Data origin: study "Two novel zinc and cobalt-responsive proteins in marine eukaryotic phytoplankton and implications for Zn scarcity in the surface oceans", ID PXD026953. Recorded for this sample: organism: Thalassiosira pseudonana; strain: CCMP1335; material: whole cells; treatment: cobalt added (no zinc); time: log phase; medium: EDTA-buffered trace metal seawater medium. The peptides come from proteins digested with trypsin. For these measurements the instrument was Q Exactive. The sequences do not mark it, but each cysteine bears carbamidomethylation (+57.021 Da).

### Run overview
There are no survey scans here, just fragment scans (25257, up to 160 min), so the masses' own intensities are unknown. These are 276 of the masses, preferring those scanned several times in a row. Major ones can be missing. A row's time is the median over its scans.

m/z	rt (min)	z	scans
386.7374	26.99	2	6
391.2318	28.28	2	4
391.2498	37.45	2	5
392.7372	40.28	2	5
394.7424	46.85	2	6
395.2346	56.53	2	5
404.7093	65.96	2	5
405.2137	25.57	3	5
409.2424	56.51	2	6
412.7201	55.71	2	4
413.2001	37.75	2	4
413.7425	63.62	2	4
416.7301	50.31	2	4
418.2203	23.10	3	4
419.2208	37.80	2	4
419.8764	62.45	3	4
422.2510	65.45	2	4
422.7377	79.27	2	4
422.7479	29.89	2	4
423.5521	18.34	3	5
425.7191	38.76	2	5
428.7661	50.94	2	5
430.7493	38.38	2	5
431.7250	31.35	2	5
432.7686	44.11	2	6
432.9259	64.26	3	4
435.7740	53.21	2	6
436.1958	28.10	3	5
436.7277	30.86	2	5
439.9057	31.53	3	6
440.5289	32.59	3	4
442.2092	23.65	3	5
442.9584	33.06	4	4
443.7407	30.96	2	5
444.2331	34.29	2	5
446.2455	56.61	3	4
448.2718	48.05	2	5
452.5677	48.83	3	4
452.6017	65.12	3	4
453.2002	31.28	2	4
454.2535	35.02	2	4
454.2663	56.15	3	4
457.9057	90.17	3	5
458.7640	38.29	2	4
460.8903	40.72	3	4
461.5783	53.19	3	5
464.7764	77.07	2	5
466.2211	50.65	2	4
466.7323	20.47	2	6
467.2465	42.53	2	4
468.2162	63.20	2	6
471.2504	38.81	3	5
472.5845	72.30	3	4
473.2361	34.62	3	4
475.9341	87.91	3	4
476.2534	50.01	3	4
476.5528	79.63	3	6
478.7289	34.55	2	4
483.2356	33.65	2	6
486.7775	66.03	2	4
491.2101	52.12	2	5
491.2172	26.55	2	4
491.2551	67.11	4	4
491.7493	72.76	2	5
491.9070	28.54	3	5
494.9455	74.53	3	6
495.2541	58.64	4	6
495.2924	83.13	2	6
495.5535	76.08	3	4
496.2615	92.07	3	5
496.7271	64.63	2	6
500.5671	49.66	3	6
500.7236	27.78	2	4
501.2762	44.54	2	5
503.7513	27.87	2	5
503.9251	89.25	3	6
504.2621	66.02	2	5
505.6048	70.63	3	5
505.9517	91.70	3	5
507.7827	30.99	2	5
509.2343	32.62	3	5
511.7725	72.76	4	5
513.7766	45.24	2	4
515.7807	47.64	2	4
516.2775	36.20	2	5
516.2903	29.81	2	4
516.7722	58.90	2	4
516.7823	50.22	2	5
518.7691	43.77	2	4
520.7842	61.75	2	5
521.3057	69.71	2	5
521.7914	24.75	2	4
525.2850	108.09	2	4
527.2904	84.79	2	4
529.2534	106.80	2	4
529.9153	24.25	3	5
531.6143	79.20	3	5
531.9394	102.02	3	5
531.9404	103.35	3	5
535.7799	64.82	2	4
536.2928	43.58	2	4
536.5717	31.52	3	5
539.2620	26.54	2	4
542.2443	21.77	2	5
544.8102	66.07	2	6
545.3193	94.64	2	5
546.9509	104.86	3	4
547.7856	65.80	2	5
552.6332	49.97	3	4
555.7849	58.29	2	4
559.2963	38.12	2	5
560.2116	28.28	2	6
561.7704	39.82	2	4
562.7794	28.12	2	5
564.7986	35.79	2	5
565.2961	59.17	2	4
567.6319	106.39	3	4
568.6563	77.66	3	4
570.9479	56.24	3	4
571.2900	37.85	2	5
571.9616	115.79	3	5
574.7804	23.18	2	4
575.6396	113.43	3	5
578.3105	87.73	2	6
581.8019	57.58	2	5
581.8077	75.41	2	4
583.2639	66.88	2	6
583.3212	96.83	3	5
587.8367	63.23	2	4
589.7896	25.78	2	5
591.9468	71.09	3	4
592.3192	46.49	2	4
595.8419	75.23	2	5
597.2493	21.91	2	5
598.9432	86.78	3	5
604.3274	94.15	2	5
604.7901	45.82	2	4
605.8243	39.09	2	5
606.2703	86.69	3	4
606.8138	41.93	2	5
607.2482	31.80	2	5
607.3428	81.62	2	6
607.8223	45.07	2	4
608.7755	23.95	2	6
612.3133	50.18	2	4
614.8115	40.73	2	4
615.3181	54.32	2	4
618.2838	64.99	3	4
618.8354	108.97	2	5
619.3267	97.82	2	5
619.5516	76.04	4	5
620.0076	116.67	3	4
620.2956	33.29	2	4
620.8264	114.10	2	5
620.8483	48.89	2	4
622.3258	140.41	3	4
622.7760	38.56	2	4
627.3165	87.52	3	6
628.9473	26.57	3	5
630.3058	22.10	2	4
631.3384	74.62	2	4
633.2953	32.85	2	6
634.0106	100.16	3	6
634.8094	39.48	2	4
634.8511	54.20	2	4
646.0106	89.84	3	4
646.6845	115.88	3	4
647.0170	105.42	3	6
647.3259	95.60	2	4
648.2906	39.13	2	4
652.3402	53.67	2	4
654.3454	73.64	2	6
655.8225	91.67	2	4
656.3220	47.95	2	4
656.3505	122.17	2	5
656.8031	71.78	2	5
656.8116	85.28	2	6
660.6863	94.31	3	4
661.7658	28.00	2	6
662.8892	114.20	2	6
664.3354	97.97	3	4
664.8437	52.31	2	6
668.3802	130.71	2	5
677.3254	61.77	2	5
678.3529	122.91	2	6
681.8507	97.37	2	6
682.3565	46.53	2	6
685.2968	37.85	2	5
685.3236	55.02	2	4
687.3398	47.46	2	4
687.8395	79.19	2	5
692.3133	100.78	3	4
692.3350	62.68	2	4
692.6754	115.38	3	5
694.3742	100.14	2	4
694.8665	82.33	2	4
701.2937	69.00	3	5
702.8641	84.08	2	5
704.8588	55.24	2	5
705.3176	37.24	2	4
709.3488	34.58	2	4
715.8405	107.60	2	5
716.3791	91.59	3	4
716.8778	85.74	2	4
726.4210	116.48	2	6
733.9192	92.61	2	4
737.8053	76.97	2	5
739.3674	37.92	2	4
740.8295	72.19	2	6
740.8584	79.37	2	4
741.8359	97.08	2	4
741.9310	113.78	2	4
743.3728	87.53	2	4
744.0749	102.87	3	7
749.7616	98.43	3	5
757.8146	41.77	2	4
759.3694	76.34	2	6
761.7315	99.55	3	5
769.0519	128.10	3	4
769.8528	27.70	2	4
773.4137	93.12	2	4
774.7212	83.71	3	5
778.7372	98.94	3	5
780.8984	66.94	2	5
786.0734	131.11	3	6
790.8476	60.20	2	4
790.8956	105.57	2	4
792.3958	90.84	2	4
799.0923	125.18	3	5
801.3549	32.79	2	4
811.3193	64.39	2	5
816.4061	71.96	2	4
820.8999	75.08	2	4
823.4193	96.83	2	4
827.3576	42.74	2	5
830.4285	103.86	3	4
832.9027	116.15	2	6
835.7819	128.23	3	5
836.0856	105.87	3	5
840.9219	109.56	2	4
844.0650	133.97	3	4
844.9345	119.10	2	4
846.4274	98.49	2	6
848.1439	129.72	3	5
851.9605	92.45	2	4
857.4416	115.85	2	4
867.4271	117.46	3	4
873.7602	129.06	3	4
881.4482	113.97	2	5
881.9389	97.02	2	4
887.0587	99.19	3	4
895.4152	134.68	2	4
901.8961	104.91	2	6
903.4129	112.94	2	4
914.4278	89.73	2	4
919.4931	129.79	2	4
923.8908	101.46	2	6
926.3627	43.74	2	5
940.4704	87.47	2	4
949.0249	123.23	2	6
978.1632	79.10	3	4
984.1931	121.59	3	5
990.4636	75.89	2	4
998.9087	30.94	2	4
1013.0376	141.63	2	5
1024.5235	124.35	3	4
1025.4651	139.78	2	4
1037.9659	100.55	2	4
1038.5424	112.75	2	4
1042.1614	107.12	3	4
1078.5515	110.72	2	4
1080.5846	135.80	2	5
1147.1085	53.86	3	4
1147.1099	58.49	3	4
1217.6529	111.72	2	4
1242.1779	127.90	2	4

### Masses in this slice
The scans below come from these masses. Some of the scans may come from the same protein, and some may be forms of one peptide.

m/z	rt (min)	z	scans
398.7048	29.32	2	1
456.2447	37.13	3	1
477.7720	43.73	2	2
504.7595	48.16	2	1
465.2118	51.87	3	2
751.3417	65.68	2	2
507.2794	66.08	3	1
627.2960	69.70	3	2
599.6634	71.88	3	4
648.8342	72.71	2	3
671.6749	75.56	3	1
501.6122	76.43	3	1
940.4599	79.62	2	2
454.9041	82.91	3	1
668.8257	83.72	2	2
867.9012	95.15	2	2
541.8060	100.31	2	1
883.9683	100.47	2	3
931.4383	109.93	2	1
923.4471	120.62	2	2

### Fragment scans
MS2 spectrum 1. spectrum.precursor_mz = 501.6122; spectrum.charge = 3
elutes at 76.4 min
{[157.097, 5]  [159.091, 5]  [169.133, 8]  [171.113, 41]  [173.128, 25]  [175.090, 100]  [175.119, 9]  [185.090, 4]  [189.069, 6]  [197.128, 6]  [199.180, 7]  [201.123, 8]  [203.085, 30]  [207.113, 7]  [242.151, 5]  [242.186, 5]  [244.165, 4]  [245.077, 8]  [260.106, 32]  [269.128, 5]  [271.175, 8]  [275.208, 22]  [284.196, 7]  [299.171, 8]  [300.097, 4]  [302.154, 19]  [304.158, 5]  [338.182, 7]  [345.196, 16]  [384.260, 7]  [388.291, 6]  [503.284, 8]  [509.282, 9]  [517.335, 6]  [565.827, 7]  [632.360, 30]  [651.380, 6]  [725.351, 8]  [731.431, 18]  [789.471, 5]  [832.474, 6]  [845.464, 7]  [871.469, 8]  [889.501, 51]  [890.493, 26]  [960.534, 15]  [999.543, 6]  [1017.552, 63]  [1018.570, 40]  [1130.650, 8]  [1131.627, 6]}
Hits:
#1 AMGLLGAGTVDELKK: 0.99
From: L-lactate dehydrogenase (THAPSDRAFT_3353, B8BXJ5, Thalassiosira pseudonana)
Ion assignments:
{[157.097, 5](n/a)  [159.091, 5](n/a)  [169.133, 8](n/a)  [171.113, 41](internal GL)  [173.128, 25](internal TV-CO)  [175.090, 100](a2)  [175.119, 9](n/a)  [185.090, 4](n/a)  [189.069, 6](internal MG)  [197.128, 6](n/a)  [199.180, 7](n/a)  [201.123, 8](internal TV)  [203.085, 30](b2)  [207.113, 7](n/a)  [242.151, 5](internal LGA)  [242.186, 5](internal LK)  [244.165, 4](n/a)  [245.077, 8](internal DE)  [260.106, 32](b3)  [269.128, 5](n/a)  [271.175, 8](n/a)  [275.208, 22](y2)  [284.196, 7](internal GLL)  [299.171, 8](internal LGAG)  [300.097, 4](n/a)  [302.154, 19](internal MGL)  [304.158, 5](n/a)  [338.182, 7](n/a)  [345.196, 16](n/a)  [384.260, 7](n/a)  [388.291, 6](y3)  [503.284, 8](n/a)  [509.282, 9](y10 2+)  [517.335, 6](y4)  [565.827, 7](y11 2+)  [632.360, 30](y5)  [651.380, 6](n/a)  [725.351, 8](n/a)  [731.431, 18](y6)  [789.471, 5](n/a)  [832.474, 6](y7)  [845.464, 7](n/a)  [871.469, 8](b10)  [889.501, 51](y8)  [890.493, 26](n/a)  [960.534, 15](y9)  [999.543, 6](y10-H2O)  [1017.552, 63](y10)  [1018.570, 40](n/a)  [1130.650, 8](y11)  [1131.627, 6](n/a)}

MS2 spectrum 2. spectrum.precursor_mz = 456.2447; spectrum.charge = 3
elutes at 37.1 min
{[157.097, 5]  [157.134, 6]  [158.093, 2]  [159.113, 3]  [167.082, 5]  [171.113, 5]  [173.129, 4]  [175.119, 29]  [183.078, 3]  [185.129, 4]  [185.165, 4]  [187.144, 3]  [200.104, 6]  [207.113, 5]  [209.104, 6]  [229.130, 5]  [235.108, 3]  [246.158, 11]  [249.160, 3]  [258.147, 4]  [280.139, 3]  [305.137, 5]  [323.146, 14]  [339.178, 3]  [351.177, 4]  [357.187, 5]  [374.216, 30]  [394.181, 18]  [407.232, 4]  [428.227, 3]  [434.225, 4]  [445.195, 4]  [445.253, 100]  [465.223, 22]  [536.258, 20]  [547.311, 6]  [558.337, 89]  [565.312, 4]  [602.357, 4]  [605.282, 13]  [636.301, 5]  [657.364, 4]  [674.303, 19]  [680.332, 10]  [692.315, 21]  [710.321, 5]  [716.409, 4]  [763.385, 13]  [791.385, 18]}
Hits:
#1 NAHAAASSVIAQAR: 0.99
From: Uncharacterized protein (THAPSDRAFT_23205, B8C429, Thalassiosira pseudonana)
Ion assignments:
{[157.097, 5](n/a)  [157.134, 6](internal IA-CO)  [158.093, 2](a2)  [159.113, 3](n/a)  [167.082, 5](n/a)  [171.113, 5](n/a)  [173.129, 4](n/a)  [175.119, 29](y1)  [183.078, 3](n/a)  [185.129, 4](internal IA)  [185.165, 4](n/a)  [187.144, 3](n/a)  [200.104, 6](internal AQ)  [207.113, 5](n/a)  [209.104, 6](internal AH)  [229.130, 5](y2-NH3)  [235.108, 3](n/a)  [246.158, 11](y2)  [249.160, 3](n/a)  [258.147, 4](n/a)  [280.139, 3](internal AHA)  [305.137, 5](b3-H2O)  [323.146, 14](b3)  [339.178, 3](n/a)  [351.177, 4](internal AHAA)  [357.187, 5](y3-NH3)  [374.216, 30](y3)  [394.181, 18](b4)  [407.232, 4](y8-H2O 2+)  [428.227, 3](y4-NH3)  [434.225, 4](n/a)  [445.195, 4](n/a)  [445.253, 100](y4)  [465.223, 22](b5)  [536.258, 20](b6)  [547.311, 6](n/a)  [558.337, 89](y5)  [565.312, 4](n/a)  [602.357, 4](n/a)  [605.282, 13](b7-H2O)  [636.301, 5](n/a)  [657.364, 4](n/a)  [674.303, 19](n/a)  [680.332, 10](n/a)  [692.315, 21](b8-H2O)  [710.321, 5](b8)  [716.409, 4](n/a)  [763.385, 13](n/a)  [791.385, 18](b9-H2O)}

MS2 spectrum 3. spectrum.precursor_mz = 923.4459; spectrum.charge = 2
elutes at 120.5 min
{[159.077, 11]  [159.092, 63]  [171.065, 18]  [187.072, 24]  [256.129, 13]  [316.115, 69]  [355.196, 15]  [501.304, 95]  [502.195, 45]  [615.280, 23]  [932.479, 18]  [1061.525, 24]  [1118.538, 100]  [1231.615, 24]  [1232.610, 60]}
Hits:
#1 DAEWLLGEWNMPSAVK: 0.99
From: L-lactate dehydrogenase (THAPSDRAFT_3353, B8BXJ5, Thalassiosira pseudonana)
Ion assignments:
{[159.077, 11](a2)  [159.092, 63](imm W)  [171.065, 18](n/a)  [187.072, 24](b2)  [256.129, 13](internal PSA)  [316.115, 69](b3)  [355.196, 15](internal PSAV)  [501.304, 95](y5)  [502.195, 45](b4)  [615.280, 23](b5)  [932.479, 18](y8)  [1061.525, 24](y9)  [1118.538, 100](y10)  [1231.615, 24](y11)  [1232.610, 60](n/a)}

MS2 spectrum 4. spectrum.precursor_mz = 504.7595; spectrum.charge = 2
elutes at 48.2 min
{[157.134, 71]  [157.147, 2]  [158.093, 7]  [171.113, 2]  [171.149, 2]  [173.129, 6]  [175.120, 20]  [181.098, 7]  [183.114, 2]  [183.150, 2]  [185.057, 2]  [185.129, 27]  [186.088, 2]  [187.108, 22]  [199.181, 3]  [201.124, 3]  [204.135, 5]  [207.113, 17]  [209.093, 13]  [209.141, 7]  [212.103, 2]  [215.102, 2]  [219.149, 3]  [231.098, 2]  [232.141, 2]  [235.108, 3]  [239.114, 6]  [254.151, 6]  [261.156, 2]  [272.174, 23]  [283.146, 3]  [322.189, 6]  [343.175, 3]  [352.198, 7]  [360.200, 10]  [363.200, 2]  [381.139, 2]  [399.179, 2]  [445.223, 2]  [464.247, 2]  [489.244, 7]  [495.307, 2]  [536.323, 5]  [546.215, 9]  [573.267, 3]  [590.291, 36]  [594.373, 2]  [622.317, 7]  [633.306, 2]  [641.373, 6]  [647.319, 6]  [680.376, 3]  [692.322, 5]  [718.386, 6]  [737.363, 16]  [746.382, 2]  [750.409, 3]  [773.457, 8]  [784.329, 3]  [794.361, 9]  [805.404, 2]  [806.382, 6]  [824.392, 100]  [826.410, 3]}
Hits:
#1 AISFTENAR: 0.99
From: RL18, ribosomal protein 18, 60S large ribosomal subunit (RL18, B5YMU6, Thalassiosira pseudonana)
Ion assignments:
{[157.134, 71](a2)  [157.147, 2](n/a)  [158.093, 7](y1-NH3)  [171.113, 2](n/a)  [171.149, 2](n/a)  [173.129, 6](internal IS-CO)  [175.120, 20](y1)  [181.098, 7](n/a)  [183.114, 2](internal IS-H2O)  [183.150, 2](n/a)  [185.057, 2](n/a)  [185.129, 27](b2)  [186.088, 2](internal NA)  [187.108, 22](n/a)  [199.181, 3](n/a)  [201.124, 3](internal IS)  [204.135, 5](n/a)  [207.113, 17](internal SF-CO)  [209.093, 13](n/a)  [209.141, 7](n/a)  [212.103, 2](n/a)  [215.102, 2](n/a)  [219.149, 3](n/a)  [231.098, 2](internal TE)  [232.141, 2](n/a)  [235.108, 3](internal SF)  [239.114, 6](n/a)  [254.151, 6](b3-H2O)  [261.156, 2](n/a)  [272.174, 23](n/a)  [283.146, 3](n/a)  [322.189, 6](n/a)  [343.175, 3](y3-NH3)  [352.198, 7](n/a)  [360.200, 10](y3)  [363.200, 2](n/a)  [381.139, 2](n/a)  [399.179, 2](n/a)  [445.223, 2](n/a)  [464.247, 2](n/a)  [489.244, 7](y4)  [495.307, 2](n/a)  [536.323, 5](n/a)  [546.215, 9](n/a)  [573.267, 3](y5-NH3)  [590.291, 36](y5)  [594.373, 2](n/a)  [622.317, 7](n/a)  [633.306, 2](n/a)  [641.373, 6](n/a)  [647.319, 6](n/a)  [680.376, 3](n/a)  [692.322, 5](n/a)  [718.386, 6](n/a)  [737.363, 16](y6)  [746.382, 2](n/a)  [750.409, 3](n/a)  [773.457, 8](n/a)  [784.329, 3](n/a)  [794.361, 9](n/a)  [805.404, 2](n/a)  [806.382, 6](y7-H2O)  [824.392, 100](y7)  [826.410, 3](n/a)}

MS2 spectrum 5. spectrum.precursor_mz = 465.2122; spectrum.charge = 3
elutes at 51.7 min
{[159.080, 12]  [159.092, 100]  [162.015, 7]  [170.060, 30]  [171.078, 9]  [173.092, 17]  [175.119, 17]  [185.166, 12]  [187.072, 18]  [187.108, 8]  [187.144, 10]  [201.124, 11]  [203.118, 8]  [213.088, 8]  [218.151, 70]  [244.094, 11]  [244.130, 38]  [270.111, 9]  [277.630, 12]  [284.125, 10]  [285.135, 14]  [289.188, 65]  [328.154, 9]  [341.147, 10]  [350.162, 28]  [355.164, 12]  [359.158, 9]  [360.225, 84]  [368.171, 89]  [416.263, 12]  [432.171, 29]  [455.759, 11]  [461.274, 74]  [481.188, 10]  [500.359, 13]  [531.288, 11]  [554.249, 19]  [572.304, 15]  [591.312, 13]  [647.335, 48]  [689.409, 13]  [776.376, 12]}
Hits:
#1 M(+15.99)FHWEGETAAAK: 0.99
From: L-lactate dehydrogenase (THAPSDRAFT_3353, B8BXJ5, Thalassiosira pseudonana)
Ion assignments:
{[159.080, 12](n/a)  [159.092, 100](imm W)  [162.015, 7](n/a)  [170.060, 30](n/a)  [171.078, 9](n/a)  [173.092, 17](internal TA)  [175.119, 17](n/a)  [185.166, 12](n/a)  [187.072, 18](internal EG)  [187.108, 8](n/a)  [187.144, 10](n/a)  [201.124, 11](y2-NH3)  [203.118, 8](n/a)  [213.088, 8](n/a)  [218.151, 70](y2)  [244.094, 11](n/a)  [244.130, 38](internal TAA)  [270.111, 9](n/a)  [277.630, 12](n/a)  [284.125, 10](n/a)  [285.135, 14](internal FH)  [289.188, 65](y3)  [328.154, 9](n/a)  [341.147, 10](n/a)  [350.162, 28](n/a)  [355.164, 12](n/a)  [359.158, 9](internal GETA)  [360.225, 84](y4)  [368.171, 89](b3-CH4SO)  [416.263, 12](n/a)  [432.171, 29](b3)  [455.759, 11](n/a)  [461.274, 74](y5)  [481.188, 10](n/a)  [500.359, 13](n/a)  [531.288, 11](n/a)  [554.249, 19](b4-CH4SO)  [572.304, 15](y6-H2O)  [591.312, 13](n/a)  [647.335, 48](y7)  [689.409, 13](n/a)  [776.376, 12](y8)}

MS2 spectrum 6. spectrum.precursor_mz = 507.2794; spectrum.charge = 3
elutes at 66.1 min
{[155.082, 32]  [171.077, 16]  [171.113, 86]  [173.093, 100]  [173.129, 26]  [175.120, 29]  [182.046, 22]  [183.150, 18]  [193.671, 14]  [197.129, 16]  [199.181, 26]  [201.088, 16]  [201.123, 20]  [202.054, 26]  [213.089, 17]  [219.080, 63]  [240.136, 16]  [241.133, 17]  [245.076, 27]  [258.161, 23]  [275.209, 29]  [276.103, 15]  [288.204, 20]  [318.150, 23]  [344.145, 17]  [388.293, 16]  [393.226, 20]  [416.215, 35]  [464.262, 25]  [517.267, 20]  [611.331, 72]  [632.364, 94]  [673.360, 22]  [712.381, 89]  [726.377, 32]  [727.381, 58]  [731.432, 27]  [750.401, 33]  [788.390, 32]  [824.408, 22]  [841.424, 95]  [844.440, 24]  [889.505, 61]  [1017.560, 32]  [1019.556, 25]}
Hits:
#1 AM(+15.99)GLLGAGTVDELKK as its M+1 isotope: 0.99
From: L-lactate dehydrogenase (THAPSDRAFT_3353, B8BXJ5, Thalassiosira pseudonana)
Ion assignments:
{[155.082, 32](b2-CH4SO)  [171.077, 16](n/a)  [171.113, 86](n/a)  [173.093, 100](n/a)  [173.129, 26](n/a)  [175.120, 29](n/a)  [182.046, 22](n/a)  [183.150, 18](n/a)  [193.671, 14](n/a)  [197.129, 16](n/a)  [199.181, 26](n/a)  [201.088, 16](n/a)  [201.123, 20](n/a)  [202.054, 26](n/a)  [213.089, 17](n/a)  [219.080, 63](b2)  [240.136, 16](n/a)  [241.133, 17](n/a)  [245.076, 27](n/a)  [258.161, 23](n/a)  [275.209, 29](y2)  [276.103, 15](b3)  [288.204, 20](n/a)  [318.150, 23](internal M(+15.99)GL)  [344.145, 17](internal VDE)  [388.293, 16](y3)  [393.226, 20](n/a)  [416.215, 35](n/a)  [464.262, 25](n/a)  [517.267, 20](n/a)  [611.331, 72](n/a)  [632.364, 94](y5)  [673.360, 22](n/a)  [712.381, 89](n/a)  [726.377, 32](n/a)  [727.381, 58](n/a)  [731.432, 27](y6)  [750.401, 33](n/a)  [788.390, 32](n/a)  [824.408, 22](n/a)  [841.424, 95](n/a)  [844.440, 24](n/a)  [889.505, 61](y8)  [1017.560, 32](y10)  [1019.556, 25](n/a)}

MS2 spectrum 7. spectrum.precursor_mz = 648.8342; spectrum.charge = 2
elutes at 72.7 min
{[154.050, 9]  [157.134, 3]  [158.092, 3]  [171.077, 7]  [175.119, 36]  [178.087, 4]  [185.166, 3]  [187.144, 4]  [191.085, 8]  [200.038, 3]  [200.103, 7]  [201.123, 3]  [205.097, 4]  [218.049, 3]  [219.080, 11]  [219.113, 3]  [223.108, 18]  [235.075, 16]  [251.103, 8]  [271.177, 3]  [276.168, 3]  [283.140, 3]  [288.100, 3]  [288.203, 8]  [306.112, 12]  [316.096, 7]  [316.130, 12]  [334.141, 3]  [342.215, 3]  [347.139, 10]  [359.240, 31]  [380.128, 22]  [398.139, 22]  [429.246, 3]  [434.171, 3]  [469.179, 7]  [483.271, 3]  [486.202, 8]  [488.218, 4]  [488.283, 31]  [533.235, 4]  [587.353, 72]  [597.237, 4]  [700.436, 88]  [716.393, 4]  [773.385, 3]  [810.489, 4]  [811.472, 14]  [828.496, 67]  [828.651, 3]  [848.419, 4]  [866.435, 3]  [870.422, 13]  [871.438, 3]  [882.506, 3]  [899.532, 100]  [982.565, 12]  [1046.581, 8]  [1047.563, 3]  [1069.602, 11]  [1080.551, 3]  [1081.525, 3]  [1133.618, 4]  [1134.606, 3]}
Hits:
#1 YSM(+15.99)AQIVEAIR: 0.99
From: L-lactate dehydrogenase (THAPSDRAFT_3353, B8BXJ5, Thalassiosira pseudonana)
Ion assignments:
{[154.050, 9](n/a)  [157.134, 3](n/a)  [158.092, 3](y1-NH3)  [171.077, 7](n/a)  [175.119, 36](y1)  [178.087, 4](n/a)  [185.166, 3](n/a)  [187.144, 4](n/a)  [191.085, 8](internal M(+15.99)A-CO)  [200.038, 3](n/a)  [200.103, 7](internal AQ)  [201.123, 3](n/a)  [205.097, 4](n/a)  [218.049, 3](n/a)  [219.080, 11](internal M(+15.99)A)  [219.113, 3](n/a)  [223.108, 18](a2)  [235.075, 16](internal SM(+15.99))  [251.103, 8](b2)  [271.177, 3](y2-NH3)  [276.168, 3](n/a)  [283.140, 3](n/a)  [288.100, 3](internal SM(+15.99)A-H2O)  [288.203, 8](y2)  [306.112, 12](internal SM(+15.99)A)  [316.096, 7](n/a)  [316.130, 12](n/a)  [334.141, 3](b3-CH4SO)  [342.215, 3](y3-NH3)  [347.139, 10](internal M(+15.99)AQ)  [359.240, 31](y3)  [380.128, 22](b3-H2O)  [398.139, 22](b3)  [429.246, 3](n/a)  [434.171, 3](internal SM(+15.99)AQ)  [469.179, 7](b4)  [483.271, 3](n/a)  [486.202, 8](n/a)  [488.218, 4](n/a)  [488.283, 31](y4)  [533.235, 4](b5-CH4SO)  [587.353, 72](y5)  [597.237, 4](b5)  [700.436, 88](y6)  [716.393, 4](n/a)  [773.385, 3](n/a)  [810.489, 4](y7-H2O)  [811.472, 14](y7-NH3)  [828.496, 67](y7)  [828.651, 3](n/a)  [848.419, 4](n/a)  [866.435, 3](n/a)  [870.422, 13](n/a)  [871.438, 3](n/a)  [882.506, 3](y8-NH3)  [899.532, 100](y8)  [982.565, 12](y9-CH4SO)  [1046.581, 8](n/a)  [1047.563, 3](n/a)  [1069.602, 11](y10-CH4SO)  [1080.551, 3](n/a)  [1081.525, 3](n/a)  [1133.618, 4](n/a)  [1134.606, 3](n/a)}

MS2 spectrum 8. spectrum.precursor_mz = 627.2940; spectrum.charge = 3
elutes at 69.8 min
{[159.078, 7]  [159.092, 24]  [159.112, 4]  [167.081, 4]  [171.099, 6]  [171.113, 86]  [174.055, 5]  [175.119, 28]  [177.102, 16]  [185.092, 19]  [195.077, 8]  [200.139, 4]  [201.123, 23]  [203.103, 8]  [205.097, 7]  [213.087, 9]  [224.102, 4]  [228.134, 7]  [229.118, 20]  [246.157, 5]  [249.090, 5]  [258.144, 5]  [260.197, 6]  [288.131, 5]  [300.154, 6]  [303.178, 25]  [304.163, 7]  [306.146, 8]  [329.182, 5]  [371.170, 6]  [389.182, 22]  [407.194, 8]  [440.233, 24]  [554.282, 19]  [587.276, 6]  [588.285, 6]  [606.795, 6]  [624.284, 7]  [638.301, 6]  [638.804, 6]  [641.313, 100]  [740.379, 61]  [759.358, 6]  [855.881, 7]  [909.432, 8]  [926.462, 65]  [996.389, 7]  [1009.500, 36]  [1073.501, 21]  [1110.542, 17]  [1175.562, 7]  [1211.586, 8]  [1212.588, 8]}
Hits:
#1 AVETGFTTM(+15.99)WVSNHGAR: 0.99
From: L-lactate dehydrogenase (THAPSDRAFT_3353, B8BXJ5, Thalassiosira pseudonana)
Ion assignments:
{[159.078, 7](internal TG)  [159.092, 24](imm W)  [159.112, 4](n/a)  [167.081, 4](n/a)  [171.099, 6](n/a)  [171.113, 86](b2)  [174.055, 5](n/a)  [175.119, 28](y1)  [177.102, 16](internal GF-CO)  [185.092, 19](internal TT-H2O)  [195.077, 8](n/a)  [200.139, 4](n/a)  [201.123, 23](internal VE-CO)  [203.103, 8](internal TT)  [205.097, 7](internal GF)  [213.087, 9](n/a)  [224.102, 4](n/a)  [228.134, 7](n/a)  [229.118, 20](internal VE)  [246.157, 5](y2)  [249.090, 5](internal TM(+15.99))  [258.144, 5](n/a)  [260.197, 6](n/a)  [288.131, 5](n/a)  [300.154, 6](b3)  [303.178, 25](y3)  [304.163, 7](n/a)  [306.146, 8](internal TGF)  [329.182, 5](n/a)  [371.170, 6](n/a)  [389.182, 22](n/a)  [407.194, 8](internal TGFT)  [440.233, 24](y4)  [554.282, 19](y5)  [587.276, 6](b6-H2O)  [588.285, 6](n/a)  [606.795, 6](n/a)  [624.284, 7](y6-NH3)  [638.301, 6](y11 2+)  [638.804, 6](y11 2+ iso1)  [641.313, 100](y6)  [740.379, 61](y7)  [759.358, 6](n/a)  [855.881, 7](n/a)  [909.432, 8](y8-NH3)  [926.462, 65](y8)  [996.389, 7](n/a)  [1009.500, 36](y9-CH4SO)  [1073.501, 21](y9)  [1110.542, 17](y10-CH4SO)  [1175.562, 7](n/a)  [1211.586, 8](y11-CH4SO)  [1212.588, 8](y11-CH4SO iso1)}

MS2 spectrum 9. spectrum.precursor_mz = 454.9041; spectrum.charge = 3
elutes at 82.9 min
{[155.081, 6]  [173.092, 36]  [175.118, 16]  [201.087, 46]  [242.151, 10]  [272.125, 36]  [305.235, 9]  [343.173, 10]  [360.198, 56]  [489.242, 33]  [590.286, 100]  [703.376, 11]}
Hits:
#1 AEALQFLTEGQR: 0.99
From: Uncharacterized protein (THAPSDRAFT_23205, B8C429, Thalassiosira pseudonana)
Ion assignments:
{[155.081, 6](n/a)  [173.092, 36](a2)  [175.118, 16](y1)  [201.087, 46](b2)  [242.151, 10](internal LQ)  [272.125, 36](b3)  [305.235, 9](n/a)  [343.173, 10](y3-NH3)  [360.198, 56](y3)  [489.242, 33](y4)  [590.286, 100](y5)  [703.376, 11](y6)}

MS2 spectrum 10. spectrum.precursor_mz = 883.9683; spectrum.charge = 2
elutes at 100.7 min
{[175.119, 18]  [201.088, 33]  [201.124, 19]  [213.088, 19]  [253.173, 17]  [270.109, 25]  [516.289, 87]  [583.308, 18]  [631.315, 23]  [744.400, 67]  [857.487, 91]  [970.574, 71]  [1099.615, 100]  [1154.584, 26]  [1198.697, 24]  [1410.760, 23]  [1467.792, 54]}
Hits:
#1 EAVGPDVEIILDGGVQR: 0.99
From: L-lactate dehydrogenase (THAPSDRAFT_3353, B8BXJ5, Thalassiosira pseudonana)
Ion assignments:
{[175.119, 18](y1)  [201.088, 33](b2)  [201.124, 19](n/a)  [213.088, 19](internal PD)  [253.173, 17](n/a)  [270.109, 25](internal GPD)  [516.289, 87](y5)  [583.308, 18](n/a)  [631.315, 23](y6)  [744.400, 67](y7)  [857.487, 91](y8)  [970.574, 71](y9)  [1099.615, 100](y10)  [1154.584, 26](n/a)  [1198.697, 24](y11)  [1410.760, 23](y13)  [1467.792, 54](y14)}

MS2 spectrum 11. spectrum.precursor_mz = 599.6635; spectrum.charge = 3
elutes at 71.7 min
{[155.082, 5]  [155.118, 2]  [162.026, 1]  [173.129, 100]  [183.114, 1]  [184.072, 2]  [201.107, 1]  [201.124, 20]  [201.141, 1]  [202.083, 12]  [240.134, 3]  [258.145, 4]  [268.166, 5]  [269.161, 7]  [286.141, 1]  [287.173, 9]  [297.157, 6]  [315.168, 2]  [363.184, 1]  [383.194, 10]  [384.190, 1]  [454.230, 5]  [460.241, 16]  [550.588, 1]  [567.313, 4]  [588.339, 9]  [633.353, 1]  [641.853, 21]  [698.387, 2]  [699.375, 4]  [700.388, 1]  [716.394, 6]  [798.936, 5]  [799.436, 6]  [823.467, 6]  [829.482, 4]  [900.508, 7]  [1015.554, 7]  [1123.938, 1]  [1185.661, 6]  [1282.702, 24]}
Hits:
#1 TVGGSLPGLDAIQKPSEK: 0.99
From: Uncharacterized protein (THAPSDRAFT_23205, B8C429, Thalassiosira pseudonana)
Ion assignments:
{[155.082, 5](internal PG)  [155.118, 2](n/a)  [162.026, 1](n/a)  [173.129, 100](a2)  [183.114, 1](b2-H2O)  [184.072, 2](internal GGS-H2O)  [201.107, 1](n/a)  [201.124, 20](b2)  [201.141, 1](n/a)  [202.083, 12](internal GGS)  [240.134, 3](b3-H2O)  [258.145, 4](b3)  [268.166, 5](internal LPG)  [269.161, 7](n/a)  [286.141, 1](internal GLD)  [287.173, 9](a4)  [297.157, 6](b4-H2O)  [315.168, 2](b4)  [363.184, 1](y3)  [383.194, 10](internal PGLD)  [384.190, 1](b5-H2O)  [454.230, 5](internal PGLDA)  [460.241, 16](y4)  [550.588, 1](n/a)  [567.313, 4](internal PGLDAI)  [588.339, 9](y5)  [633.353, 1](n/a)  [641.853, 21](y12 2+)  [698.387, 2](n/a)  [699.375, 4](y6-NH3)  [700.388, 1](n/a)  [716.394, 6](y6)  [798.936, 5](y16 2+)  [799.436, 6](y16 2+ iso1)  [823.467, 6](n/a)  [829.482, 4](y7)  [900.508, 7](y8)  [1015.554, 7](y9)  [1123.938, 1](n/a)  [1185.661, 6](y11)  [1282.702, 24](y12)}

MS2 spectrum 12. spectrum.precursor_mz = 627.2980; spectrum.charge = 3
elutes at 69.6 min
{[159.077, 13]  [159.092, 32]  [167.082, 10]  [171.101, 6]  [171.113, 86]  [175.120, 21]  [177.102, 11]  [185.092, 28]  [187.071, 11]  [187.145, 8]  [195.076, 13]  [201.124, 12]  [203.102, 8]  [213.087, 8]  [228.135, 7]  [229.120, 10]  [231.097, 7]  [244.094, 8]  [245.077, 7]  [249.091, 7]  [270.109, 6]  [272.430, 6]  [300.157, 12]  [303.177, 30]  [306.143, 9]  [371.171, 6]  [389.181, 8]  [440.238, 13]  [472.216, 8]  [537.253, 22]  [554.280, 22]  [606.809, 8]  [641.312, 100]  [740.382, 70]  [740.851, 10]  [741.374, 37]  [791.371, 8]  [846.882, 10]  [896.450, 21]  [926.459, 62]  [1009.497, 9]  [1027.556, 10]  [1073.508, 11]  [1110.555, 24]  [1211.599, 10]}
The same precursor as scan 8 and at about the same time. Shared peaks include that scan's b3, y1, y3, y4, y5, y6, y7 and y8.
Hits:
#1 AVETGFTTM(+15.99)WVSNHGAR: 0.99
From: L-lactate dehydrogenase (THAPSDRAFT_3353, B8BXJ5, Thalassiosira pseudonana)
Ion assignments:
{[159.077, 13](internal TG)  [159.092, 32](imm W)  [167.082, 10](n/a)  [171.101, 6](n/a)  [171.113, 86](b2)  [175.120, 21](y1)  [177.102, 11](n/a)  [185.092, 28](internal TT-H2O)  [187.071, 11](n/a)  [187.145, 8](n/a)  [195.076, 13](n/a)  [201.124, 12](internal VE-CO)  [203.102, 8](internal TT)  [213.087, 8](internal ET-H2O)  [228.135, 7](n/a)  [229.120, 10](internal VE)  [231.097, 7](internal ET)  [244.094, 8](n/a)  [245.077, 7](n/a)  [249.091, 7](internal TM(+15.99))  [270.109, 6](n/a)  [272.430, 6](n/a)  [300.157, 12](b3)  [303.177, 30](y3)  [306.143, 9](internal TGF)  [371.171, 6](n/a)  [389.181, 8](n/a)  [440.238, 13](y4)  [472.216, 8](n/a)  [537.253, 22](y9 2+)  [554.280, 22](y5)  [606.809, 8](n/a)  [641.312, 100](y6)  [740.382, 70](y7)  [740.851, 10](n/a)  [741.374, 37](n/a)  [791.371, 8](n/a)  [846.882, 10](y15-NH3 2+)  [896.450, 21](n/a)  [926.459, 62](y8)  [1009.497, 9](y9-CH4SO)  [1027.556, 10](n/a)  [1073.508, 11](n/a)  [1110.555, 24](n/a)  [1211.599, 10](y11-CH4SO)}

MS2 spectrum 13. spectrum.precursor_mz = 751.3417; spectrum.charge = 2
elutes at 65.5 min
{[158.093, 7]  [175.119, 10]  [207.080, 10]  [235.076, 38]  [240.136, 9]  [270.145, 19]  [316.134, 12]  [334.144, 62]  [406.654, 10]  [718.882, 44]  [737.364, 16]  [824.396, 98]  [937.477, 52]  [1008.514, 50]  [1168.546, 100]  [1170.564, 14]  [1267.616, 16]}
Against scan 4, this peptide measures about 493.16 Da heavier. Recurring here: scan 4's y1, y6 and y7.
Hits:
#1 M(+15.99)SVCAISFTENAR: 0.99
From: RL18, ribosomal protein 18, 60S large ribosomal subunit (RL18, B5YMU6, Thalassiosira pseudonana)
Ion assignments:
{[158.093, 7](y1-NH3)  [175.119, 10](y1)  [207.080, 10](a2)  [235.076, 38](b2)  [240.136, 9](n/a)  [270.145, 19](b3-CH4SO)  [316.134, 12](b3-H2O)  [334.144, 62](b3)  [406.654, 10](n/a)  [718.882, 44](n/a)  [737.364, 16](y6)  [824.396, 98](y7)  [937.477, 52](y8)  [1008.514, 50](y9)  [1168.546, 100](y10)  [1170.564, 14](n/a)  [1267.616, 16](y11)}

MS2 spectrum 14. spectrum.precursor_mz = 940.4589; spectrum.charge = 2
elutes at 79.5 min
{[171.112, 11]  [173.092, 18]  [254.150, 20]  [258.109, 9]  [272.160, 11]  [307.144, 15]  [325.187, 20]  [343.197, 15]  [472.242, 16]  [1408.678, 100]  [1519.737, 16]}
Hits:
#1 GLTAEPGTAVAEEYALCK: 0.90
From: Uncharacterized protein (THAPSDRAFT_23205, B8C429, Thalassiosira pseudonana)
Ion assignments:
{[171.112, 11](b2)  [173.092, 18](internal TA)  [254.150, 20](b3-H2O)  [258.109, 9](n/a)  [272.160, 11](b3)  [307.144, 15](y2)  [325.187, 20](b4-H2O)  [343.197, 15](b4)  [472.242, 16](b5)  [1408.678, 100](y13)  [1519.737, 16](n/a)}

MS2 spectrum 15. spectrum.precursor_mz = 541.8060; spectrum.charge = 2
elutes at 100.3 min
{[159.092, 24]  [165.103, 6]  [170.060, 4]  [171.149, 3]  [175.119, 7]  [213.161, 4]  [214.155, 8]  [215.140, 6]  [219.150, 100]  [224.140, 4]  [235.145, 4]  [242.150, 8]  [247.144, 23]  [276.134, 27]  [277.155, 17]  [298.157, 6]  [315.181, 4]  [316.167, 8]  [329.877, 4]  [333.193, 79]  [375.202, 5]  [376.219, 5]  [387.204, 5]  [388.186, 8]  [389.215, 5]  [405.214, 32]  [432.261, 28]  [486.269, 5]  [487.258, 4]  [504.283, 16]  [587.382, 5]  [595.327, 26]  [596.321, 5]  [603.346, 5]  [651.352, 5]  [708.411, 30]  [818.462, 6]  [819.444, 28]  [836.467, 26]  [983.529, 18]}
Hits:
#1 VFQLYVWK: 0.99
From: L-lactate dehydrogenase (THAPSDRAFT_3353, B8BXJ5, Thalassiosira pseudonana)
Ion assignments:
{[159.092, 24](imm W)  [165.103, 6](n/a)  [170.060, 4](n/a)  [171.149, 3](n/a)  [175.119, 7](n/a)  [213.161, 4](n/a)  [214.155, 8](internal QL-CO)  [215.140, 6](n/a)  [219.150, 100](a2)  [224.140, 4](n/a)  [235.145, 4](n/a)  [242.150, 8](internal QL)  [247.144, 23](b2)  [276.134, 27](internal FQ)  [277.155, 17](internal LY)  [298.157, 6](n/a)  [315.181, 4](y2-H2O)  [316.167, 8](y2-NH3)  [329.877, 4](n/a)  [333.193, 79](y2)  [375.202, 5](b3)  [376.219, 5](n/a)  [387.204, 5](n/a)  [388.186, 8](n/a)  [389.215, 5](n/a)  [405.214, 32](internal QLY)  [432.261, 28](y3)  [486.269, 5](n/a)  [487.258, 4](n/a)  [504.283, 16](internal QLYV)  [587.382, 5](n/a)  [595.327, 26](y4)  [596.321, 5](n/a)  [603.346, 5](n/a)  [651.352, 5](b5)  [708.411, 30](y5)  [818.462, 6](n/a)  [819.444, 28](y6-NH3)  [836.467, 26](y6)  [983.529, 18](y7)}

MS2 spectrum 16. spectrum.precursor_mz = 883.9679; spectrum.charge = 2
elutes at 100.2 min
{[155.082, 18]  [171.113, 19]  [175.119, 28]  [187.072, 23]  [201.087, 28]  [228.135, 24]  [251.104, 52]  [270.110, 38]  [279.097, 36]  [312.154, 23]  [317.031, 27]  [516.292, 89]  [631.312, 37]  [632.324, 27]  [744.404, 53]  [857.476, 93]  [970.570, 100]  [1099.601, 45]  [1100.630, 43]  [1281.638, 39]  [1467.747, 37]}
Same precursor as scan 10. The peaks in common include scan 10's b2, y1, y5, y6, y7, y8, y9 and y10.
Hits:
#1 EAVGPDVEIILDGGVQR: 0.99
From: L-lactate dehydrogenase (THAPSDRAFT_3353, B8BXJ5, Thalassiosira pseudonana)
Ion assignments:
{[155.082, 18](internal GP)  [171.113, 19](internal AV)  [175.119, 28](y1)  [187.072, 23](n/a)  [201.087, 28](b2)  [228.135, 24](internal VQ)  [251.104, 52](n/a)  [270.110, 38](internal GPD)  [279.097, 36](n/a)  [312.154, 23](internal PDV)  [317.031, 27](n/a)  [516.292, 89](y5)  [631.312, 37](y6)  [632.324, 27](n/a)  [744.404, 53](y7)  [857.476, 93](y8)  [970.570, 100](y9)  [1099.601, 45](y10)  [1100.630, 43](n/a)  [1281.638, 39](n/a)  [1467.747, 37](n/a)}

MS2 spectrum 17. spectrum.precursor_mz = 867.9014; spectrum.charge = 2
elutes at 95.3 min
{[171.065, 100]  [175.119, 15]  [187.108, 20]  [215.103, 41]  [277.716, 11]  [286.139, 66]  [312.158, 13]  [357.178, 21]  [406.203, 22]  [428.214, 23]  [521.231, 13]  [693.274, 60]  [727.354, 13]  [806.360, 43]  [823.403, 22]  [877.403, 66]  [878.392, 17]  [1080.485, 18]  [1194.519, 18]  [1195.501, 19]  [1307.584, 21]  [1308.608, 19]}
Hits:
#1 DVAAALDAMAIGDDGSSR: 0.99
From: Uncharacterized protein (THAPSDRAFT_23205, B8C429, Thalassiosira pseudonana)
Ion assignments:
{[171.065, 100](n/a)  [175.119, 15](y1)  [187.108, 20](a2)  [215.103, 41](b2)  [277.716, 11](n/a)  [286.139, 66](b3)  [312.158, 13](n/a)  [357.178, 21](b4)  [406.203, 22](y4)  [428.214, 23](b5)  [521.231, 13](y5)  [693.274, 60](y7)  [727.354, 13](b8)  [806.360, 43](y8)  [823.403, 22](n/a)  [877.403, 66](y9)  [878.392, 17](n/a)  [1080.485, 18](n/a)  [1194.519, 18](y12)  [1195.501, 19](n/a)  [1307.584, 21](y13)  [1308.608, 19](n/a)}

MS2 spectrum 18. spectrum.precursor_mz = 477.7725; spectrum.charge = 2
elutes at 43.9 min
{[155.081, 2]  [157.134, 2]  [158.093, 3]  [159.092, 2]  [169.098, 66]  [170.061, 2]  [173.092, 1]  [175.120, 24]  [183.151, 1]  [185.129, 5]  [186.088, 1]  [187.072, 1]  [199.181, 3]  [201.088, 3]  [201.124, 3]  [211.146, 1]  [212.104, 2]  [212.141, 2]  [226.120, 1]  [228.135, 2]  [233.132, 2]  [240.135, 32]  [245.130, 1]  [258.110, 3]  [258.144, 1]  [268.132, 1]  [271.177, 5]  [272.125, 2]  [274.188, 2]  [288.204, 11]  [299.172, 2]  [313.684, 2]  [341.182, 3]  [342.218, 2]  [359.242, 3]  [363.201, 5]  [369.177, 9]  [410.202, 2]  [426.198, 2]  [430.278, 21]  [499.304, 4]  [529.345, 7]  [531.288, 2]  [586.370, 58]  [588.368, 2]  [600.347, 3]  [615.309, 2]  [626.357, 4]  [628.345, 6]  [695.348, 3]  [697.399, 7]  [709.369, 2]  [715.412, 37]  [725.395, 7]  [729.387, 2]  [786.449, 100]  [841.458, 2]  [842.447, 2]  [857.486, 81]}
Hits:
#1 PAAEGVAALR: 0.99
From: Uncharacterized protein (THAPSDRAFT_23205, B8C429, Thalassiosira pseudonana)
Ion assignments:
{[155.081, 2](n/a)  [157.134, 2](internal AL-CO)  [158.093, 3](y1-NH3)  [159.092, 2](n/a)  [169.098, 66](b2)  [170.061, 2](n/a)  [173.092, 1](internal AE-CO)  [175.120, 24](y1)  [183.151, 1](n/a)  [185.129, 5](internal AL)  [186.088, 1](n/a)  [187.072, 1](internal EG)  [199.181, 3](n/a)  [201.088, 3](internal AE)  [201.124, 3](n/a)  [211.146, 1](n/a)  [212.104, 2](n/a)  [212.141, 2](a3)  [226.120, 1](n/a)  [228.135, 2](internal GVA)  [233.132, 2](n/a)  [240.135, 32](b3)  [245.130, 1](n/a)  [258.110, 3](internal AEG)  [258.144, 1](n/a)  [268.132, 1](n/a)  [271.177, 5](y2-NH3)  [272.125, 2](internal AAE)  [274.188, 2](n/a)  [288.204, 11](y2)  [299.172, 2](internal GVAA)  [313.684, 2](n/a)  [341.182, 3](a4)  [342.218, 2](y3-NH3)  [359.242, 3](y3)  [363.201, 5](n/a)  [369.177, 9](b4)  [410.202, 2](n/a)  [426.198, 2](b5)  [430.278, 21](y4)  [499.304, 4](n/a)  [529.345, 7](y5)  [531.288, 2](n/a)  [586.370, 58](y6)  [588.368, 2](n/a)  [600.347, 3](n/a)  [615.309, 2](n/a)  [626.357, 4](n/a)  [628.345, 6](n/a)  [695.348, 3](n/a)  [697.399, 7](y7-H2O)  [709.369, 2](n/a)  [715.412, 37](y7)  [725.395, 7](n/a)  [729.387, 2](n/a)  [786.449, 100](y8)  [841.458, 2](n/a)  [842.447, 2](n/a)  [857.486, 81](y9)}

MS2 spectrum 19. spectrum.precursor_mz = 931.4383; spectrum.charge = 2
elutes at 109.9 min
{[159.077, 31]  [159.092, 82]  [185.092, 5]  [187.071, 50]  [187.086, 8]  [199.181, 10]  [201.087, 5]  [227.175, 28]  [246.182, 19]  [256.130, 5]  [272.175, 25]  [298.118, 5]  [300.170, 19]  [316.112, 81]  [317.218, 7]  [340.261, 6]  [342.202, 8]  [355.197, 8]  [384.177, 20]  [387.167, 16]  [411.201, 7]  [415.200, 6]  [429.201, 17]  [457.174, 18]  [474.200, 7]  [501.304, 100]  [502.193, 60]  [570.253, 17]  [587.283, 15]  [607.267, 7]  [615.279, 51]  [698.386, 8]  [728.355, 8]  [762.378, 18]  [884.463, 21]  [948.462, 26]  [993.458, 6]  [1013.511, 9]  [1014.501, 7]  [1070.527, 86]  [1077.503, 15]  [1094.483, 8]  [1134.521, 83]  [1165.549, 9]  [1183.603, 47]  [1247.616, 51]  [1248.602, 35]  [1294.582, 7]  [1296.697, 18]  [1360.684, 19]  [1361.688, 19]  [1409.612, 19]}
Relative to scan 3, this peptide measures about 15.98 Da heavier. The peaks in common include that scan's b2, b3, b4, b5 and y5. Shifted by that mass: scan 3's y8 to 948.462, y9 to 1077.503, y10 to 1134.521, y11 to 1247.616.
Hits:
#1 DAEWLLGEWNM(+15.99)PSAVK: 0.99
From: L-lactate dehydrogenase (THAPSDRAFT_3353, B8BXJ5, Thalassiosira pseudonana)
Ion assignments:
{[159.077, 31](a2)  [159.092, 82](imm W)  [185.092, 5](internal PS)  [187.071, 50](b2)  [187.086, 8](n/a)  [199.181, 10](n/a)  [201.087, 5](internal AE)  [227.175, 28](n/a)  [246.182, 19](y2)  [256.130, 5](internal PSA)  [272.175, 25](internal WL-CO)  [298.118, 5](n/a)  [300.170, 19](internal WL)  [316.112, 81](b3)  [317.218, 7](y3)  [340.261, 6](n/a)  [342.202, 8](n/a)  [355.197, 8](internal PSAV)  [384.177, 20](n/a)  [387.167, 16](internal AEW)  [411.201, 7](n/a)  [415.200, 6](n/a)  [429.201, 17](n/a)  [457.174, 18](n/a)  [474.200, 7](a4)  [501.304, 100](y5)  [502.193, 60](b4)  [570.253, 17](n/a)  [587.283, 15](a5)  [607.267, 7](n/a)  [615.279, 51](b5)  [698.386, 8](y7-CH4SO)  [728.355, 8](b6)  [762.378, 18](y7)  [884.463, 21](y8-CH4SO)  [948.462, 26](y8)  [993.458, 6](n/a)  [1013.511, 9](y9-CH4SO)  [1014.501, 7](n/a)  [1070.527, 86](y10-CH4SO)  [1077.503, 15](y9)  [1094.483, 8](n/a)  [1134.521, 83](y10)  [1165.549, 9](n/a)  [1183.603, 47](y11-CH4SO)  [1247.616, 51](y11)  [1248.602, 35](n/a)  [1294.582, 7](n/a)  [1296.697, 18](y12-CH4SO)  [1360.684, 19](y12)  [1361.688, 19](y12 iso1)  [1409.612, 19](n/a)}
Likely also present: ILLLDEATSALDSESER, 2+, precursor 931.47. Ions: b2 227.175, b3 340.261, y5 607.267, y12 1294.582, y13 1409.612

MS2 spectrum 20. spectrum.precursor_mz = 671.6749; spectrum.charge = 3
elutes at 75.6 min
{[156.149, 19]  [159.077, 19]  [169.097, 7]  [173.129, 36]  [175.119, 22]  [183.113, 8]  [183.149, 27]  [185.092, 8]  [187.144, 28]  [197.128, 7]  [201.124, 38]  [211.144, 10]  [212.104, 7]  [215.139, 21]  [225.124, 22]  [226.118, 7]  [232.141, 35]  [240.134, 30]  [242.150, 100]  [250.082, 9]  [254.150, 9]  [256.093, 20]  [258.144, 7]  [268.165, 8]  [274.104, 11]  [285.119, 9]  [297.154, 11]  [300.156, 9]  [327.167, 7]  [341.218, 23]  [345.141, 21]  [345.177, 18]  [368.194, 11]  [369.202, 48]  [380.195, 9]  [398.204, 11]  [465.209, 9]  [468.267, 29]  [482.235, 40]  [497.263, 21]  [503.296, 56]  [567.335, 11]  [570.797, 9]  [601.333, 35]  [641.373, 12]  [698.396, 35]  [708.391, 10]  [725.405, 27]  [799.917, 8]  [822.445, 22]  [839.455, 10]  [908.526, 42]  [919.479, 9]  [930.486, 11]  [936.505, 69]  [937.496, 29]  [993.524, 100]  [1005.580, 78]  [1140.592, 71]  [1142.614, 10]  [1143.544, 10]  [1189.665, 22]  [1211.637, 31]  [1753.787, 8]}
Hits:
#1 GSISALDSAAFGPNGTVVHGR: 0.99
From: Uncharacterized protein (THAPSDRAFT_23205, B8C429, Thalassiosira pseudonana)
Ion assignments:
{[156.149, 19](n/a)  [159.077, 19](n/a)  [169.097, 7](n/a)  [173.129, 36](n/a)  [175.119, 22](y1)  [183.113, 8](n/a)  [183.149, 27](n/a)  [185.092, 8](n/a)  [187.144, 28](n/a)  [197.128, 7](n/a)  [201.124, 38](n/a)  [211.144, 10](n/a)  [212.104, 7](n/a)  [215.139, 21](n/a)  [225.124, 22](n/a)  [226.118, 7](n/a)  [232.141, 35](y2)  [240.134, 30](b3-H2O)  [242.150, 100](n/a)  [250.082, 9](n/a)  [254.150, 9](n/a)  [256.093, 20](internal DSA-H2O)  [258.144, 7](b3)  [268.165, 8](n/a)  [274.104, 11](internal DSA)  [285.119, 9](n/a)  [297.154, 11](n/a)  [300.156, 9](internal ALD)  [327.167, 7](b4-H2O)  [341.218, 23](n/a)  [345.141, 21](internal DSAA)  [345.177, 18](b4)  [368.194, 11](n/a)  [369.202, 48](y3)  [380.195, 9](n/a)  [398.204, 11](b5-H2O)  [465.209, 9](n/a)  [468.267, 29](y4)  [482.235, 40](n/a)  [497.263, 21](y10 2+)  [503.296, 56](n/a)  [567.335, 11](y5)  [570.797, 9](y11 2+)  [601.333, 35](n/a)  [641.373, 12](n/a)  [698.396, 35](n/a)  [708.391, 10](y7-NH3)  [725.405, 27](y7)  [799.917, 8](n/a)  [822.445, 22](n/a)  [839.455, 10](y8)  [908.526, 42](n/a)  [919.479, 9](y9-NH3)  [930.486, 11](n/a)  [936.505, 69](y9)  [937.496, 29](n/a)  [993.524, 100](y10)  [1005.580, 78](n/a)  [1140.592, 71](y11)  [1142.614, 10](n/a)  [1143.544, 10](n/a)  [1189.665, 22](n/a)  [1211.637, 31](y12)  [1753.787, 8](n/a)}

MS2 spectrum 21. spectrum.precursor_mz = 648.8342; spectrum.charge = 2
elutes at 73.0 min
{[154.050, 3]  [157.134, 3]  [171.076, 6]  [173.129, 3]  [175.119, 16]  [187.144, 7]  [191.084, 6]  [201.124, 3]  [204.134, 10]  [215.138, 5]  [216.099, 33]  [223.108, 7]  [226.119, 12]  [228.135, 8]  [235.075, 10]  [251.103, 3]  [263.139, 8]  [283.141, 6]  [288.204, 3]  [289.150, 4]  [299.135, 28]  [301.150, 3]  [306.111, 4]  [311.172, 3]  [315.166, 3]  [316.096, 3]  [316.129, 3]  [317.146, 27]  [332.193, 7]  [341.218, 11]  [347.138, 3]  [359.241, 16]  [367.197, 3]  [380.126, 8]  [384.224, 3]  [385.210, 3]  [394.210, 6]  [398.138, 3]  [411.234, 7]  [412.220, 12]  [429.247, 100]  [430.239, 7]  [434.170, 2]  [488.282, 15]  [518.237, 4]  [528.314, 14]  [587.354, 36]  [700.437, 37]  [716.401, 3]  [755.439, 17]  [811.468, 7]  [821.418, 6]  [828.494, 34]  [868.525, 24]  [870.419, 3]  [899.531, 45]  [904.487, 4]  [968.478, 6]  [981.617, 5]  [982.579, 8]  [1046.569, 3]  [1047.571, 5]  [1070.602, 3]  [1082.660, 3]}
Same precursor as scan 7 and at about the same time. Shared peaks include that scan's y1, y2, y3, y4, y5, y6, y7 and y8.
Hits:
#1 YSM(+15.99)AQIVEAIR: 0.99
From: L-lactate dehydrogenase (THAPSDRAFT_3353, B8BXJ5, Thalassiosira pseudonana)
Ion assignments:
{[154.050, 3](n/a)  [157.134, 3](n/a)  [171.076, 6](n/a)  [173.129, 3](n/a)  [175.119, 16](y1)  [187.144, 7](n/a)  [191.084, 6](n/a)  [201.124, 3](n/a)  [204.134, 10](n/a)  [215.138, 5](n/a)  [216.099, 33](n/a)  [223.108, 7](a2)  [226.119, 12](n/a)  [228.135, 8](n/a)  [235.075, 10](n/a)  [251.103, 3](b2)  [263.139, 8](n/a)  [283.141, 6](n/a)  [288.204, 3](y2)  [289.150, 4](n/a)  [299.135, 28](n/a)  [301.150, 3](n/a)  [306.111, 4](internal SM(+15.99)A)  [311.172, 3](n/a)  [315.166, 3](n/a)  [316.096, 3](n/a)  [316.129, 3](n/a)  [317.146, 27](n/a)  [332.193, 7](n/a)  [341.218, 11](internal QIV)  [347.138, 3](internal M(+15.99)AQ)  [359.241, 16](y3)  [367.197, 3](n/a)  [380.126, 8](b3-H2O)  [384.224, 3](n/a)  [385.210, 3](n/a)  [394.210, 6](n/a)  [398.138, 3](b3)  [411.234, 7](n/a)  [412.220, 12](n/a)  [429.247, 100](n/a)  [430.239, 7](n/a)  [434.170, 2](internal SM(+15.99)AQ)  [488.282, 15](y4)  [518.237, 4](n/a)  [528.314, 14](n/a)  [587.354, 36](y5)  [700.437, 37](y6)  [716.401, 3](n/a)  [755.439, 17](n/a)  [811.468, 7](y7-NH3)  [821.418, 6](n/a)  [828.494, 34](y7)  [868.525, 24](n/a)  [870.419, 3](n/a)  [899.531, 45](y8)  [904.487, 4](n/a)  [968.478, 6](n/a)  [981.617, 5](n/a)  [982.579, 8](n/a)  [1046.569, 3](y9)  [1047.571, 5](n/a)  [1070.602, 3](n/a)  [1082.660, 3](n/a)}
Likely also present: TNTILNIVPQGK, 2+, precursor 649.38. Ions: y2 204.134, b2 216.099, b3 317.146, y3 332.193, y4 429.247, y5 528.314, y7 755.439, y8 868.525, y9 981.617, y10 1082.660

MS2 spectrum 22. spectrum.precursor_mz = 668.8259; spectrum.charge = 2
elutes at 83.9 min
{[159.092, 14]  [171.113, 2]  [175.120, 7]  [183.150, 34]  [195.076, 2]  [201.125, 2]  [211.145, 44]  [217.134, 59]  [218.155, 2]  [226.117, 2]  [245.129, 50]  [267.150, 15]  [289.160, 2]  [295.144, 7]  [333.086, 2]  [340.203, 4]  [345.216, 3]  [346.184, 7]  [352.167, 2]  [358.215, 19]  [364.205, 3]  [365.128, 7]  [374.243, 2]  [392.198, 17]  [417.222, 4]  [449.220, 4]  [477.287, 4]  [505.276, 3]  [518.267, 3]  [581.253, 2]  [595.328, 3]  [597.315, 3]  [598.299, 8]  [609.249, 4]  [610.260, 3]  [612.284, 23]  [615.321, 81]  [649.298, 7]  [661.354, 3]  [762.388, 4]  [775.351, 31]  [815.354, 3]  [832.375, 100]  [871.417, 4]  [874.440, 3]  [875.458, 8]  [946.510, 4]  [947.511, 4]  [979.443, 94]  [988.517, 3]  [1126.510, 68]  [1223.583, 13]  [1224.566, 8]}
Hits:
#1 LPFFGCPTAGNR: 0.70
#2 IPFFGCPTAGNR: 0.30
From: L-lactate dehydrogenase (THAPSDRAFT_3353, B8BXJ5, Thalassiosira pseudonana)
Ion assignments, assuming the first:
{[159.092, 14](n/a)  [171.113, 2](n/a)  [175.120, 7](y1)  [183.150, 34](a2)  [195.076, 2](n/a)  [201.125, 2](n/a)  [211.145, 44](b2)  [217.134, 59](internal PF-CO)  [218.155, 2](n/a)  [226.117, 2](n/a)  [245.129, 50](internal PF)  [267.150, 15](internal FF-CO)  [289.160, 2](y2)  [295.144, 7](internal FF)  [333.086, 2](n/a)  [340.203, 4](b3-H2O)  [345.216, 3](n/a)  [346.184, 7](y3)  [352.167, 2](internal FFG)  [358.215, 19](b3)  [364.205, 3](n/a)  [365.128, 7](internal FGC)  [374.243, 2](n/a)  [392.198, 17](internal PFF)  [417.222, 4](y4)  [449.220, 4](internal PFFG)  [477.287, 4](a4)  [505.276, 3](b4)  [518.267, 3](y5)  [581.253, 2](n/a)  [595.328, 3](n/a)  [597.315, 3](y6-H2O)  [598.299, 8](y6-NH3)  [609.249, 4](internal PFFGC)  [610.260, 3](n/a)  [612.284, 23](y11 2+)  [615.321, 81](y6)  [649.298, 7](n/a)  [661.354, 3](n/a)  [762.388, 4](n/a)  [775.351, 31](y7)  [815.354, 3](y8-NH3)  [832.375, 100](y8)  [871.417, 4](n/a)  [874.440, 3](n/a)  [875.458, 8](n/a)  [946.510, 4](n/a)  [947.511, 4](n/a)  [979.443, 94](y9)  [988.517, 3](n/a)  [1126.510, 68](y10)  [1223.583, 13](n/a)  [1224.566, 8](n/a)}

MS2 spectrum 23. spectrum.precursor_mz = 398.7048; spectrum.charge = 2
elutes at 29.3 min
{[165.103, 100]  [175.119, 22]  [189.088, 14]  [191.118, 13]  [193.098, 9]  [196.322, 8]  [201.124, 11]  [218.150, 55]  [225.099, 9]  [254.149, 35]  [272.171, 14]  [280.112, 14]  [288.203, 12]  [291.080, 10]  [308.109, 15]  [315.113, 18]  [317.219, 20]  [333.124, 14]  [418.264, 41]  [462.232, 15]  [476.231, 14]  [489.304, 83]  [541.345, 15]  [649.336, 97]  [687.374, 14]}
Hits:
#1 FCATVAK: 0.99
From: RL18, ribosomal protein 18, 60S large ribosomal subunit (RL18, B5YMU6, Thalassiosira pseudonana)
Ion assignments:
{[165.103, 100](n/a)  [175.119, 22](n/a)  [189.088, 14](n/a)  [191.118, 13](n/a)  [193.098, 9](n/a)  [196.322, 8](n/a)  [201.124, 11](y2-NH3)  [218.150, 55](y2)  [225.099, 9](n/a)  [254.149, 35](n/a)  [272.171, 14](n/a)  [280.112, 14](a2)  [288.203, 12](n/a)  [291.080, 10](n/a)  [308.109, 15](b2)  [315.113, 18](internal CAT-H2O)  [317.219, 20](y3)  [333.124, 14](internal CAT)  [418.264, 41](y4)  [462.232, 15](n/a)  [476.231, 14](n/a)  [489.304, 83](y5)  [541.345, 15](n/a)  [649.336, 97](y6)  [687.374, 14](n/a)}

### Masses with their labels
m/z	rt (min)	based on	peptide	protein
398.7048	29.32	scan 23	FCATVAK	RL18
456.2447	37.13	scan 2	NAHAAASSVIAQAR	Uncharacterized protein (B8C429)
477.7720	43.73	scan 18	PAAEGVAALR	Uncharacterized protein (B8C429)
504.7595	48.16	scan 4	AISFTENAR	RL18
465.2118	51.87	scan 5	M(+15.99)FHWEGETAAAK	L-lactate dehydrogenase (B8BXJ5)
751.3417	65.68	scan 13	M(+15.99)SVCAISFTENAR	RL18
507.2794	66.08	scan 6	AM(+15.99)GLLGAGTVDELKK as its M+1 isotope	L-lactate dehydrogenase (B8BXJ5)
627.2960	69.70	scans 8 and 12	AVETGFTTM(+15.99)WVSNHGAR	L-lactate dehydrogenase (B8BXJ5)
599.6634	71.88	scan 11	TVGGSLPGLDAIQKPSEK	Uncharacterized protein (B8C429)
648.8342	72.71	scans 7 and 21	YSM(+15.99)AQIVEAIR	L-lactate dehydrogenase (B8BXJ5)
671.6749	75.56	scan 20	GSISALDSAAFGPNGTVVHGR	Uncharacterized protein (B8C429)
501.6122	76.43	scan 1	AMGLLGAGTVDELKK	L-lactate dehydrogenase (B8BXJ5)
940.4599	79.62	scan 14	GLTAEPGTAVAEEYALCK	Uncharacterized protein (B8C429)
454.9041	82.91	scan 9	AEALQFLTEGQR	Uncharacterized protein (B8C429)
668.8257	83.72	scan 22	LPFFGCPTAGNR (I or L uncertain)	L-lactate dehydrogenase (B8BXJ5)
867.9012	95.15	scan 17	DVAAALDAMAIGDDGSSR	Uncharacterized protein (B8C429)
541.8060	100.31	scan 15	VFQLYVWK	L-lactate dehydrogenase (B8BXJ5)
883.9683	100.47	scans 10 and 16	EAVGPDVEIILDGGVQR	L-lactate dehydrogenase (B8BXJ5)
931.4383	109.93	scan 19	DAEWLLGEWNM(+15.99)PSAVK	L-lactate dehydrogenase (B8BXJ5)
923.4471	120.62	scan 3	DAEWLLGEWNMPSAVK	L-lactate dehydrogenase (B8BXJ5)

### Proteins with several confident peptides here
- Scans 1, 3, 5, 6, 7, 8, 10, 12, 15, 16, 19, 21 and 22: 8 peptides of L-lactate dehydrogenase (THAPSDRAFT_3353, B8BXJ5, Thalassiosira pseudonana). These scans cover residues 103-126, 157-164, 210-220, 264-279, 290-306, 323-339 and 386-400 of its 431 residues.
- Scans 2, 9, 11, 14, 17, 18 and 20: 7 peptides of Uncharacterized protein (THAPSDRAFT_23205, B8C429, Thalassiosira pseudonana). These scans cover residues 85-105, 127-136, 193-210, 409-434 and 442-477 of its 515 residues.
- Scans 4, 13 and 23: 3 peptides of RL18, ribosomal protein 18, 60S large ribosomal subunit (RL18, B5YMU6, Thalassiosira pseudonana). These scans cover residues 46-52 and 99-111 of its 192 residues.